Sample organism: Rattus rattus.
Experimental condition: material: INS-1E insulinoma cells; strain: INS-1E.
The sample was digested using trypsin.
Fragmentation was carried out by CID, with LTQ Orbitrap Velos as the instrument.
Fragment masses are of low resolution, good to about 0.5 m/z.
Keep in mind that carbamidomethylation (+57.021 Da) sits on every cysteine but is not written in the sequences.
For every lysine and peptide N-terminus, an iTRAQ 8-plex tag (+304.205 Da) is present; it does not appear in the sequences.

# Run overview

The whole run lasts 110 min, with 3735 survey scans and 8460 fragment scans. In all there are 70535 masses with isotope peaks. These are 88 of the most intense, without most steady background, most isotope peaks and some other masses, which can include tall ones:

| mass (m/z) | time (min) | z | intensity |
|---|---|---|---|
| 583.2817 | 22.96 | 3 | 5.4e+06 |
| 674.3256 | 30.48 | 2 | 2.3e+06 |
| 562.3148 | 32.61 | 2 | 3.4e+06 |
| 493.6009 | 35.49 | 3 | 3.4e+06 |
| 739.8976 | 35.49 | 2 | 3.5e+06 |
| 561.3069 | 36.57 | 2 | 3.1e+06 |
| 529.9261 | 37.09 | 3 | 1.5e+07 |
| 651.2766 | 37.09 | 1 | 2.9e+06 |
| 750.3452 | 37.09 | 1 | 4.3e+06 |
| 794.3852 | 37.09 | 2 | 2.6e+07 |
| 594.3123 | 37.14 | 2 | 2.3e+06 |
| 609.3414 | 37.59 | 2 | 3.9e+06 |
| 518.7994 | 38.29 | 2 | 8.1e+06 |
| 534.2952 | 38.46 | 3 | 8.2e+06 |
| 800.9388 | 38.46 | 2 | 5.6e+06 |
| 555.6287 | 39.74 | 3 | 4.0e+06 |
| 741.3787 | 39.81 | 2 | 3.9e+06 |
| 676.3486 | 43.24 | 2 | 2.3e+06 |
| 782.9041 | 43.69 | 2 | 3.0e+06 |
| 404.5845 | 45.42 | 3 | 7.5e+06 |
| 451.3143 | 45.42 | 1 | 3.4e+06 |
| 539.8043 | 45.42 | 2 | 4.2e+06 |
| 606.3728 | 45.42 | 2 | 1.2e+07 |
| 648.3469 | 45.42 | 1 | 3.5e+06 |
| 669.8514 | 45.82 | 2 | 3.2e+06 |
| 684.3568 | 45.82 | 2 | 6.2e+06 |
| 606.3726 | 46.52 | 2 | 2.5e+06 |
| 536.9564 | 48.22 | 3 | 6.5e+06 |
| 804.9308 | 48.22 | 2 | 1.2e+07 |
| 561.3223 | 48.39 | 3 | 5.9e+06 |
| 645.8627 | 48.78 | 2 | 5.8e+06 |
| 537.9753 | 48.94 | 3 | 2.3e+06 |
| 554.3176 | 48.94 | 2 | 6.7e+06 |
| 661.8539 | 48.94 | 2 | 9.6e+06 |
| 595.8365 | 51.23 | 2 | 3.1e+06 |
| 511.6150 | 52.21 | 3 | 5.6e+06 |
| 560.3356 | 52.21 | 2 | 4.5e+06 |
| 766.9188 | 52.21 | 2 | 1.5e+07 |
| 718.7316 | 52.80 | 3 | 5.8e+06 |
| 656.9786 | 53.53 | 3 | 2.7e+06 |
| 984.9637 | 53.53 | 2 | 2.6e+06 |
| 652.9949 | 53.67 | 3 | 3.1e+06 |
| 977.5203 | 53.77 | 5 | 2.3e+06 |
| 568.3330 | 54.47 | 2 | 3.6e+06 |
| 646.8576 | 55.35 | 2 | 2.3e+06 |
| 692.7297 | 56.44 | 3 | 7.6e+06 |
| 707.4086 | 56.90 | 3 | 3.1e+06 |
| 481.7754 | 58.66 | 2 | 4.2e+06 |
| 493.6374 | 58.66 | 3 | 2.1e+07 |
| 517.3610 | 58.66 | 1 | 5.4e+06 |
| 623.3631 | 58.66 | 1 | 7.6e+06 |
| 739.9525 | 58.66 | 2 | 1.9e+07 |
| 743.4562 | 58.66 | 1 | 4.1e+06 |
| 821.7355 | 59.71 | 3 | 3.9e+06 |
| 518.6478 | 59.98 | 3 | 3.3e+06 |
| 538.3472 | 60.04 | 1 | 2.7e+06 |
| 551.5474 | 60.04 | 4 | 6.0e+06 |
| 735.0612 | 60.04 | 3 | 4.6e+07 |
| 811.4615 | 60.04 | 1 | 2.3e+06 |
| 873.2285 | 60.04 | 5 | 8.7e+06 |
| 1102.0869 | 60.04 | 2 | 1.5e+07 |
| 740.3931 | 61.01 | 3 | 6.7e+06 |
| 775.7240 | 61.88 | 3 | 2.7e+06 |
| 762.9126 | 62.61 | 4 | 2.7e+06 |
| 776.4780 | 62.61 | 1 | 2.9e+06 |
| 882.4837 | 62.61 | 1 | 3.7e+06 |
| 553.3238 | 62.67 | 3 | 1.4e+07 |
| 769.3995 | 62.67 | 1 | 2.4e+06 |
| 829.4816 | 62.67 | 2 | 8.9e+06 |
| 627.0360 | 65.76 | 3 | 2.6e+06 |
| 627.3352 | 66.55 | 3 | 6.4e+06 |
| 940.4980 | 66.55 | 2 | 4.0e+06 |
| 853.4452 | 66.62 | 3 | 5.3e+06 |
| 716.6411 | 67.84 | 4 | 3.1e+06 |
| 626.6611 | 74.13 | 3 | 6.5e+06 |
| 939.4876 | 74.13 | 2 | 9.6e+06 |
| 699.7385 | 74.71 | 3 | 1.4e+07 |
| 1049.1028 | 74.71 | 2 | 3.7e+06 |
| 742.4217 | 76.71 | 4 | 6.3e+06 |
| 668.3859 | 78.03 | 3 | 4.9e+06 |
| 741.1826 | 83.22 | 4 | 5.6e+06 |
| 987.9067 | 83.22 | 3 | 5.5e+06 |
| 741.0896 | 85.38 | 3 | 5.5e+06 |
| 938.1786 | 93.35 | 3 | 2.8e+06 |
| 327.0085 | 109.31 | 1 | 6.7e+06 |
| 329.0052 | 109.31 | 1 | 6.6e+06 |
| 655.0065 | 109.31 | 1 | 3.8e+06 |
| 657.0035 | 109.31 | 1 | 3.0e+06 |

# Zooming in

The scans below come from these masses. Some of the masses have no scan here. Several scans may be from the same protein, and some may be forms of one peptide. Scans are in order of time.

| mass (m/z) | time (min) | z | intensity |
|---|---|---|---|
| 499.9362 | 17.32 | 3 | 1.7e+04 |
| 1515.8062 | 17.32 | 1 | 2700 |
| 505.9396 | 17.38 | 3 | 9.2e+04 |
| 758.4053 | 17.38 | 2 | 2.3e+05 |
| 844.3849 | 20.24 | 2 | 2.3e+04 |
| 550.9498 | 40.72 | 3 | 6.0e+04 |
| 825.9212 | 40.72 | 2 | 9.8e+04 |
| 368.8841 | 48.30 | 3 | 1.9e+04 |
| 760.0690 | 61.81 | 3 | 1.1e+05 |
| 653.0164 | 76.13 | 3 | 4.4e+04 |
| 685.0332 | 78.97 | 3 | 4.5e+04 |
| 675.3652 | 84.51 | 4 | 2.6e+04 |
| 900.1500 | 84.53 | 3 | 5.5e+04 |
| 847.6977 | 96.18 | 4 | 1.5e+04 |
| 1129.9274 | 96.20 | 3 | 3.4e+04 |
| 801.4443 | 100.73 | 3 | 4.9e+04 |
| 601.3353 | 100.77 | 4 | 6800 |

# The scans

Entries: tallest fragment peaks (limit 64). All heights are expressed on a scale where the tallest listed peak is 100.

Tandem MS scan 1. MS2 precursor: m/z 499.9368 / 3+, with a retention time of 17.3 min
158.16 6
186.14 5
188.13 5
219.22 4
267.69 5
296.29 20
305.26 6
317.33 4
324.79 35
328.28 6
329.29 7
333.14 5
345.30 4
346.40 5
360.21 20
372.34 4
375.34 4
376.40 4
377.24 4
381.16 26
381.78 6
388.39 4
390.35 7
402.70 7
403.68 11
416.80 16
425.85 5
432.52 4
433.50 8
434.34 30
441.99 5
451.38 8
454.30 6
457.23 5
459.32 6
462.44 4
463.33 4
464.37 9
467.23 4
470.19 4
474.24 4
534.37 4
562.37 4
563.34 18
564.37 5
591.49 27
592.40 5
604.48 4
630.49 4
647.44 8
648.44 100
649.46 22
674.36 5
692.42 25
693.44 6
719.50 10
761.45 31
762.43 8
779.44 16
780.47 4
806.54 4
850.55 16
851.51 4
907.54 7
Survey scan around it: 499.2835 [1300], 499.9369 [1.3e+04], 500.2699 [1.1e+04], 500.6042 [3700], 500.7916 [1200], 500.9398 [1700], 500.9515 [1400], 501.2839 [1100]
Matched peaks: y1 451.38, y2 534.37, y3 591.49, y3^2 296.29, y4 648.44, y4^2 324.79, y5 719.50, y5^2 360.21, y6 806.54, y6^2 403.68, b1 434.34, b2 563.34, b3 692.42, b4 779.44, b5 850.55, b6 907.54, b6^2 454.30, b3-H2O 674.36, b4-H2O 761.45, b4-H2O^2 381.16, b5-H2O^2 416.80, b2 isotope 564.37, y3 isotope 592.40, y4 isotope 649.46, b3 isotope 693.44, b4-H2O isotope 762.43, b4 isotope 780.47, b5 isotope 851.51
Candidate peptides:
* EEESAGGT[-18.0106]K: 0.90
From: Charged multivesicular body protein 2A (Ube2m, A0A8I5ZYZ8, Rattus norvegicus)

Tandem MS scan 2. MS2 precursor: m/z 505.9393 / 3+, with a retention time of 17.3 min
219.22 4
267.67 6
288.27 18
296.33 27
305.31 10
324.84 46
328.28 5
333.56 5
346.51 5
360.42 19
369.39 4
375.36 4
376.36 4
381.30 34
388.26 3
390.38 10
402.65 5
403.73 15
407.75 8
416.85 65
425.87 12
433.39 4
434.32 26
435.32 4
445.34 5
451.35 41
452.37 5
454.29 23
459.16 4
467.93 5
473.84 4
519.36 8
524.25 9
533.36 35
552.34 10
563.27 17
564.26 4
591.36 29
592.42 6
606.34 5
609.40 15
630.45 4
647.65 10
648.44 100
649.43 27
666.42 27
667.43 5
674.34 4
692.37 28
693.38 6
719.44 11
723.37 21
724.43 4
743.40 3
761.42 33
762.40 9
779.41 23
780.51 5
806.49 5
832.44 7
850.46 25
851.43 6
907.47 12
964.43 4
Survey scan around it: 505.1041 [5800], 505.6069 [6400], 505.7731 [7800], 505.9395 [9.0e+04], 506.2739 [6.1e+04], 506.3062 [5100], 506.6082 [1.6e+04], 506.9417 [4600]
Relative to scan 1, the neutral mass is about 18.01 Da heavier. The peaks in common include that scan's b1, b2, b3, b4, b5, b6, b6^2 and y1. Shifted by that mass, divided by the ion's charge: that scan's y2 to 552.34, y3 to 609.40, y3^2 to 305.31, y4 to 666.42, y5^2 to 369.39.
Matched peaks: y1 451.35, y2 552.34, y3 609.40, y3^2 305.31, y4 666.42, y5^2 369.39, b1 434.32, b2 563.27, b3 692.37, b4 779.41, b4^2 390.38, b5 850.46, b5^2 425.87, b6 907.47, b6^2 454.29, b7 964.43, b8^2 533.36, y1-H2O 433.39, y3-H2O 591.36, y4-H2O^2 324.84, y5-H2O 719.44, y5-H2O^2 360.42, y6-H2O 806.49, y6-H2O^2 403.73, b3-H2O 674.34, b4-H2O 761.42, b4-H2O^2 381.30, b5-H2O 832.44, b5-H2O^2 416.85, b6-H2O^2 445.34, b7-H2O^2 473.84, b8-H2O^2 524.25, b1 isotope 435.32, y1 isotope 452.37, b2 isotope 564.26, y4 isotope 667.43, b3 isotope 693.38, b4-H2O isotope 762.40, b4 isotope 780.51, b5 isotope 851.43
Candidate peptides:
* EEESAGGTK: 0.99
From: Charged multivesicular body protein 2A (Ube2m, A0A8I5ZYZ8, Rattus norvegicus)

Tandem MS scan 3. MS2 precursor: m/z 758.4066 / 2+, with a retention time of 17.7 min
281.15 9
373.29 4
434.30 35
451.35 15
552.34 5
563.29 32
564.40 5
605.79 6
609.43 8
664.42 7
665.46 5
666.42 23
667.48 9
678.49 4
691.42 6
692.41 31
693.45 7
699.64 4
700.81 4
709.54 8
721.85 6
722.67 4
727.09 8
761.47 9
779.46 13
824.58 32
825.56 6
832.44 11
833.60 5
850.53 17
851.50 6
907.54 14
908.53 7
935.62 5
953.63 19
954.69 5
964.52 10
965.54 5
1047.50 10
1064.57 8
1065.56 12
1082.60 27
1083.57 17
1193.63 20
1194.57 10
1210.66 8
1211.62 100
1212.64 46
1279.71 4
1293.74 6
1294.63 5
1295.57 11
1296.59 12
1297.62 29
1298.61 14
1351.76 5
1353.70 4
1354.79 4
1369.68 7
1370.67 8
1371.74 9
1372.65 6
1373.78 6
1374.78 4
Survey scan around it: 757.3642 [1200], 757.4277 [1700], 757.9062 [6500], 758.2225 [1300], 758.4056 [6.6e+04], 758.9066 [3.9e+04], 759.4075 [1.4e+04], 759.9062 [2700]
The same neutral mass as scan 2, in a different charge state and at about the same time. Shared peaks include that scan's b4, b5, b6, b7, y1, y2, y3 and y4.
Matched peaks: y1 451.35, y2 552.34, y3 609.43, y4 666.42, y6 824.58, y7 953.63, y8 1082.60, b1 434.30, b2 563.29, b3 692.41, b4 779.46, b5 850.53, b6 907.54, b7 964.52, b8 1065.56, y7-H2O 935.62, y8-H2O 1064.57, b4-H2O 761.47, b5-H2O 832.44, b8-H2O 1047.50, a3 664.42, b2 isotope 564.40, y4 isotope 667.48, b3 isotope 693.45, y6 isotope 825.56, b5-H2O isotope 833.60, b5 isotope 851.50, b6 isotope 908.53, y7 isotope 954.69, b7 isotope 965.54, y8 isotope 1083.57
Candidate peptides:
* EEESAGGTK: 0.99
From: Charged multivesicular body protein 2A (Ube2m, A0A8I5ZYZ8, Rattus norvegicus)

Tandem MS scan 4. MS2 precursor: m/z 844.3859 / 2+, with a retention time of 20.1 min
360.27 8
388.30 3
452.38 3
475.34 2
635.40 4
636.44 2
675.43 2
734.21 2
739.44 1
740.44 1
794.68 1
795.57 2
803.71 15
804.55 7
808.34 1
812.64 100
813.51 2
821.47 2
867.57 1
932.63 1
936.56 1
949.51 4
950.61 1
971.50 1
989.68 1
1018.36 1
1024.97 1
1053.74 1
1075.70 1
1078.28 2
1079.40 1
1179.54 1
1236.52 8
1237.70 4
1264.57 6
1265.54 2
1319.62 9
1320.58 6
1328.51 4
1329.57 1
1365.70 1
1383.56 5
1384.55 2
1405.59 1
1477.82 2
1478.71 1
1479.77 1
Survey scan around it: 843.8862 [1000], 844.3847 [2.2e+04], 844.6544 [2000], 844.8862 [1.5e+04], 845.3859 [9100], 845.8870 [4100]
Matched peaks: y3 360.27, y4 475.34, y5 635.40, y6 734.21, y7 821.47, y8 949.51, y11 1236.52, b1 452.38, b9 1328.51, y5 isotope 636.44, y8 isotope 950.61, y11 isotope 1237.70, b9 isotope 1329.57
Candidate peptides:
* M[+15.9949]GTEQSVCDANR: 0.99
From: Serine-protein kinase ATM (Atm, A0ABK0LQX5, Rattus norvegicus)

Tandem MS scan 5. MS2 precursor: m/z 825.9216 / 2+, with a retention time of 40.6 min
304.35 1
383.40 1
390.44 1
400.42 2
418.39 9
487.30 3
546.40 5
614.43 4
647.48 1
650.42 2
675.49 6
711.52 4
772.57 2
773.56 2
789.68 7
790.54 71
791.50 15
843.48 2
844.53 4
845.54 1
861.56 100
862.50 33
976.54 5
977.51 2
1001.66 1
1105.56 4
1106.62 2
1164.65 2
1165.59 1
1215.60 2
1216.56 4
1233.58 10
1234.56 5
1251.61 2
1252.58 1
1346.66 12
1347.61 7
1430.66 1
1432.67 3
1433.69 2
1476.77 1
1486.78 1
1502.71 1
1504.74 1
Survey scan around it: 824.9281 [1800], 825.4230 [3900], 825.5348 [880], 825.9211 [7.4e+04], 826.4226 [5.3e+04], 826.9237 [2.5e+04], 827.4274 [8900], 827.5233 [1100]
Matched peaks: y3 400.42, y4 487.30, y7 861.56, y8 976.54, y9 1105.56, y10 1233.58, b1 418.39, b2 546.40, b3 675.49, b4 790.54, b7 1164.65, b10 1476.77, y7-H2O 843.48, y7-NH3 844.53, y10-H2O 1215.60, y10-NH3 1216.56, a3 647.48, b4 isotope 791.50, y7-NH3 isotope 845.54, y7 isotope 862.50, y8 isotope 977.51, y9 isotope 1106.62, b7 isotope 1165.59
Candidate peptides:
* LQEDPNYSPQR: 0.99
From: Large proline-rich protein BAG6 (Bag6, Q6MG49, Rattus norvegicus)

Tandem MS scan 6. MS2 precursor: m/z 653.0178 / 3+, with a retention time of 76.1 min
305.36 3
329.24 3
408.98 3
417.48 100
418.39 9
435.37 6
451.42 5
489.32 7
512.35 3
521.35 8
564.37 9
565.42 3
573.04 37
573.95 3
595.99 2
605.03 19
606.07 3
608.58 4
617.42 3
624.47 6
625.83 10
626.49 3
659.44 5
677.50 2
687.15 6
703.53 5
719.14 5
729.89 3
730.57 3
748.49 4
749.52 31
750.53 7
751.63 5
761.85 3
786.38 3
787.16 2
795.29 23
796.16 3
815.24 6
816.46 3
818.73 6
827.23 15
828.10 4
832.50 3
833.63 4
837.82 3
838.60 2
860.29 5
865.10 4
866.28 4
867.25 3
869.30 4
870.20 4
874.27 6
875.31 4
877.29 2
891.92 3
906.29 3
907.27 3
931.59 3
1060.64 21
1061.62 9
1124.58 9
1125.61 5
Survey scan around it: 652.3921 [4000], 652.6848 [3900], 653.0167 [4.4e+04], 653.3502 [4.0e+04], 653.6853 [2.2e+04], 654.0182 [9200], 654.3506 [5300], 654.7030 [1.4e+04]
Matched peaks: y3 435.37, y4 564.37, y6 833.63, y6^2 417.48, y9^2 605.03, b2 521.35, b4 749.52, b7 1124.58, y4 isotope 565.42, b4 isotope 750.53, b7 isotope 1125.61
Candidate peptides:
* SELDM[+15.9949]LDIREIFR: 0.98
From: Annexin A6 (Anxa6, P48037, Rattus norvegicus)

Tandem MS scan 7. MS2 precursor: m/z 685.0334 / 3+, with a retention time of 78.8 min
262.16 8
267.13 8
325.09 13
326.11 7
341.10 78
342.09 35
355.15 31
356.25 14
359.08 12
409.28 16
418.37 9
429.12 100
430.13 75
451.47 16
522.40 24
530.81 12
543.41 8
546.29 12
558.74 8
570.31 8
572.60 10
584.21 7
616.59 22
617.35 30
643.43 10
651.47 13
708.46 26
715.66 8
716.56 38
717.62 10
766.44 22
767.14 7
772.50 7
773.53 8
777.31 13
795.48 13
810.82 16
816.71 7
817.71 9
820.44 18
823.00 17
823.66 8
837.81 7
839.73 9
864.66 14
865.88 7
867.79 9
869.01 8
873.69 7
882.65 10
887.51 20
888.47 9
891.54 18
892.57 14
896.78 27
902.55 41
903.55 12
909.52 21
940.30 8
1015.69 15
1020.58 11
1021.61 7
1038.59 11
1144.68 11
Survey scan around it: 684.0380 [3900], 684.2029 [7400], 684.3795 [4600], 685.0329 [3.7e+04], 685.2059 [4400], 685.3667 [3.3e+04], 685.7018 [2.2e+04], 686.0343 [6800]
Matched peaks: y2 262.16, y3 409.28, y4 522.40, y5 651.47, y6 708.46, y7 795.48, y8 909.52, y9 1038.59, b1 418.37, b3 617.35, b4 716.56, b5 773.53, b6 902.55, b7 1015.69, b8 1144.68, b12^2 766.44, b13^2 823.00, b14^2 896.78, b15^2 940.30, y8-H2O 891.54, y9-H2O 1020.58, b14-H2O^2 887.51, b4 isotope 717.62, b6 isotope 903.55, y9-H2O isotope 1021.61
Candidate peptides:
* LQAVGELENSGELFSR: 0.99
From: Serine-protein kinase ATM (Atm, A0ABK0LQX5, Rattus norvegicus)

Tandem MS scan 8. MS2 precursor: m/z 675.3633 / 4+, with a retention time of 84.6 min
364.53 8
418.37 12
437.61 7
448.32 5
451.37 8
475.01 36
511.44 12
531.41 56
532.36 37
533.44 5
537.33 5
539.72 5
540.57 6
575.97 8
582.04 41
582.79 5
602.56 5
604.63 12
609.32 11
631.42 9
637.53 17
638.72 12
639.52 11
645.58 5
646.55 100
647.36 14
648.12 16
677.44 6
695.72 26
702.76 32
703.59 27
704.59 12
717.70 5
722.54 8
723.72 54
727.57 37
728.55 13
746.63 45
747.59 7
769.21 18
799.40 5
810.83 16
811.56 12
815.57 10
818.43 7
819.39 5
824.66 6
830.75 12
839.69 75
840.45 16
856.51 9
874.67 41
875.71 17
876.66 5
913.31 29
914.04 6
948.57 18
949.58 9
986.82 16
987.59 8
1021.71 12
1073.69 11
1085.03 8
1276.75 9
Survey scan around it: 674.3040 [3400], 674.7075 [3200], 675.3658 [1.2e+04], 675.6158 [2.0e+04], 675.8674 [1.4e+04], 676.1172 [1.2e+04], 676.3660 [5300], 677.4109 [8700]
Matched peaks: y6 722.54, y8 948.57, y8^2 475.01, y10^2 582.04, y11^2 646.55, y12^2 702.76, y13^2 746.63, y14^2 810.83, y15^2 839.69, y16^2 913.31, y16^3 609.32, y17^2 986.82, y19^2 1085.03, y19^3 723.72, b1 418.37, b2 531.41, b4 727.57, b5 874.67, b6 1021.71, b9^2 648.12, b11^2 769.21, b12^2 818.43, y4-NH3 537.33, y11-H2O^2 637.53, b9-H2O 1276.75, b4 isotope 728.55, b5 isotope 875.71, y8 isotope 949.58
Candidate peptides:
* LLPVFFGESIEVDPEPAHEIR: 0.99
From: Refilin A (Rflna, A0ABK0M354, Rattus norvegicus)

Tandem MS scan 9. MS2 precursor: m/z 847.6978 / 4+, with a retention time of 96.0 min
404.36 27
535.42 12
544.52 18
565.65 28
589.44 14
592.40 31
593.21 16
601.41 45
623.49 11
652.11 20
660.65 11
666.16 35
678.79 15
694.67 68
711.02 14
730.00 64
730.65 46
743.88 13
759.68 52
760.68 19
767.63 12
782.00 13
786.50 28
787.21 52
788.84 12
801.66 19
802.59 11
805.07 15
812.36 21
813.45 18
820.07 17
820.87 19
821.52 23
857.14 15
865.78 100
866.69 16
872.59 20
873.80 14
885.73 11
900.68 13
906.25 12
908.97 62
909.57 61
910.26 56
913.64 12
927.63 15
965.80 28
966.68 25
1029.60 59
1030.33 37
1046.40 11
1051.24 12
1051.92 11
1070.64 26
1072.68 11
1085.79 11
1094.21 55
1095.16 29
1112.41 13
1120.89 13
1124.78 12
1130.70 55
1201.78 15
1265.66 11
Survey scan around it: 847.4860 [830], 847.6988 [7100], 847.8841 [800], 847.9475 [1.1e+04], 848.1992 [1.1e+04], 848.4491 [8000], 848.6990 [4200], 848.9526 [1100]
Matched peaks: y10 1130.70, y12^2 652.11, y15^2 801.66, y18^2 908.97, y19^2 965.80, y21^2 1029.60, y27^3 910.26, b1 404.36, b3 589.44, b4 660.65, b5 759.68, b6 872.59, b8-H2O 1070.64, b21-H2O^2 1120.89, y11^2 or b9^2 601.41, y22^3 or b12^2 730.00, y17^2 or b15^2 865.78, y22^2 or b20^2 1094.21, y11 or b9 1201.78, b5 isotope 760.68
Candidate peptides:
* VGQAVLDTLEGALSAGDLATAPTHYLEAGSR: 0.99
From: Tubulin polyglutamylase complex subunit 1 (Tpgs1, D4A463, Rattus norvegicus)

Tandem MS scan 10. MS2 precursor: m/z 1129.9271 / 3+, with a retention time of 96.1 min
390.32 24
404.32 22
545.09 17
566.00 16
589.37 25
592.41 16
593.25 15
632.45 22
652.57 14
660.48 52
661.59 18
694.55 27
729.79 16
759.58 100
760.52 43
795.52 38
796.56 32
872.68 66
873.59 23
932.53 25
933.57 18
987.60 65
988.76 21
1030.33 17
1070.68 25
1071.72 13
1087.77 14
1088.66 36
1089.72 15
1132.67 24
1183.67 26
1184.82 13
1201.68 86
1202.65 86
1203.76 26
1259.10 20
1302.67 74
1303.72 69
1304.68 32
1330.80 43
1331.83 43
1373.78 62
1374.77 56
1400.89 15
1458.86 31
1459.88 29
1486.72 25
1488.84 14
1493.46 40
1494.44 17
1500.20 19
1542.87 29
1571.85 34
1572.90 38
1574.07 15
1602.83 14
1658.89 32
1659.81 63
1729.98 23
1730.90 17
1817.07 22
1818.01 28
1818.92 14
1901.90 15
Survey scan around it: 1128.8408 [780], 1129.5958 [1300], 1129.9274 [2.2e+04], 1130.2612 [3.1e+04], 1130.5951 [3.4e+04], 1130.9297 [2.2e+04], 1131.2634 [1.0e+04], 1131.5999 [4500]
The same neutral mass as scan 9, in a different charge state and at about the same time. The peaks in common include scan 9's b1, b3, b4, b5 and b6.
Matched peaks: y4 390.32, y7 795.52, y8 932.53, y10^2 566.00, y11 1201.68, y12 1302.67, y13 1373.78, y14 1486.72, y16 1658.89, y18 1817.07, y25^2 1259.10, b1 404.32, b3 589.37, b4 660.48, b5 759.58, b6 872.68, b7 987.60, b8 1088.66, b8^2 545.09, b10 1330.80, b11^2 694.55, b12 1458.86, b13 1571.85, b27^2 1500.20, b8-H2O 1070.68, y6 or a4 632.45, y11-H2O or b9-H2O 1183.67, b15 or y17 1729.98, b4 isotope 661.59, b5 isotope 760.52, b6 isotope 873.59, y8 isotope 933.57, b7 isotope 988.76, b8-H2O isotope 1071.72, b8 isotope 1089.72, y12 isotope 1303.72, b10 isotope 1331.83, y13 isotope 1374.77, b12 isotope 1459.88, b13 isotope 1572.90, y18 isotope 1818.01
Candidate peptides:
* VGQAVLDTLEGALSAGDLATAPTHYLEAGSR: 0.99
From: Tubulin polyglutamylase complex subunit 1 (Tpgs1, D4A463, Rattus norvegicus)

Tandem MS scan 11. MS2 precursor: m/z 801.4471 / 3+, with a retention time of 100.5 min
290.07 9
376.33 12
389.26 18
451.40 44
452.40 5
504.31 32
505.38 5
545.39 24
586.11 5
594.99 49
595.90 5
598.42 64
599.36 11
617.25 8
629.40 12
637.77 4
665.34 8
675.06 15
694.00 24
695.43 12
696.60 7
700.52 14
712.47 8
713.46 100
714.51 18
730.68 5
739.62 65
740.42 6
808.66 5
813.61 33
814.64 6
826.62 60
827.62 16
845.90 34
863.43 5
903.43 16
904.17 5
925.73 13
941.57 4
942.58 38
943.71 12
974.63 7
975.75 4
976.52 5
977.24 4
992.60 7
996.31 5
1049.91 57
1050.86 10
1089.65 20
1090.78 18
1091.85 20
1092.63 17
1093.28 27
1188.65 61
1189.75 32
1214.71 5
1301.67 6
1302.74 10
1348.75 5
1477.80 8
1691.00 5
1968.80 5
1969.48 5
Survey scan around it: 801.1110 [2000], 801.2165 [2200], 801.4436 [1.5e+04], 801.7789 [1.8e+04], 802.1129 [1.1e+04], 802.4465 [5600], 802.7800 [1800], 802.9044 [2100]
Matched peaks: y1 451.40, y2 598.42, y3 713.46, y4 826.62, y5 925.73, y7 1214.71, b1 376.33, b2 504.31, b4 700.52, b5 813.61, b6 942.58, b7 1089.65, b7^2 545.39, b8 1188.65, b8^2 594.99, b9 1348.75, b9^2 675.06, b10 1477.80, b10^2 739.62, b12^2 845.90, b13^2 903.43, b14^2 976.52, y3-H2O 695.43, y4-H2O 808.66, b8-H2O^2 586.11, y1 isotope 452.40, b2 isotope 505.38, y2 isotope 599.36, y3-H2O isotope 696.60, y3 isotope 714.51, b5 isotope 814.64, y4 isotope 827.62, b6 isotope 943.71, b8 isotope 1189.75
Candidate peptides:
* AQPVIEFVCEVLDFK: 0.99
From: Protein argonaute-2 (Ago2, Q9QZ81, Rattus norvegicus)

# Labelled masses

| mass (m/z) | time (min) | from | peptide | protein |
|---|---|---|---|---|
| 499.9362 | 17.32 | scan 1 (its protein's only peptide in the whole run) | EEESAGGT[-18.0106]K | Ube2m (rests on one peptide) |
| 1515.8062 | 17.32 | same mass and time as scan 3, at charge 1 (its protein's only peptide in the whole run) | EEESAGGTK | Ube2m (rests on one peptide) |
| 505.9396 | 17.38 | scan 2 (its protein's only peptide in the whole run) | EEESAGGTK | Ube2m (rests on one peptide) |
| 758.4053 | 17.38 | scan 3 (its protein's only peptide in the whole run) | EEESAGGTK | Ube2m (rests on one peptide) |
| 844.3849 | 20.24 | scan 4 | M[+15.9949]GTEQSVCDANR | Atm |
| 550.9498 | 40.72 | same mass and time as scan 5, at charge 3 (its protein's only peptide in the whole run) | LQEDPNYSPQR | Bag6 (rests on one peptide) |
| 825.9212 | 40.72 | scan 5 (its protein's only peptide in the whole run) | LQEDPNYSPQR | Bag6 (rests on one peptide) |
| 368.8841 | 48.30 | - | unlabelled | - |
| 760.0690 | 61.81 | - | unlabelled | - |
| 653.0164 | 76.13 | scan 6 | SELDM[+15.9949]LDIREIFR | Anxa6 |
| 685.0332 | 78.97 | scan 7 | LQAVGELENSGELFSR | Atm |
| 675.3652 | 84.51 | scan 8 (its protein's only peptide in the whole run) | LLPVFFGESIEVDPEPAHEIR | Rflna (rests on one peptide) |
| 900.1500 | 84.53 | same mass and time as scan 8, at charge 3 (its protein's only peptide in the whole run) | LLPVFFGESIEVDPEPAHEIR | Rflna (rests on one peptide) |
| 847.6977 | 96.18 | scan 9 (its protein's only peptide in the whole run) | VGQAVLDTLEGALSAGDLATAPTHYLEAGSR | Tpgs1 (rests on one peptide) |
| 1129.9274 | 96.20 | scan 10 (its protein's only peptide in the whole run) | VGQAVLDTLEGALSAGDLATAPTHYLEAGSR | Tpgs1 (rests on one peptide) |
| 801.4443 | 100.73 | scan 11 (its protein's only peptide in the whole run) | AQPVIEFVCEVLDFK | Ago2 (rests on one peptide) |
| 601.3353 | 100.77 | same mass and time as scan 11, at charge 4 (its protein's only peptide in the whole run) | AQPVIEFVCEVLDFK | Ago2 (rests on one peptide) |

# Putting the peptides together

- Scans 4 and 7: 2 peptides of Serine-protein kinase ATM (Atm, A0ABK0LQX5, Rattus norvegicus). These scans cover residues 556-567 and 2217-2232 of its 3096 residues.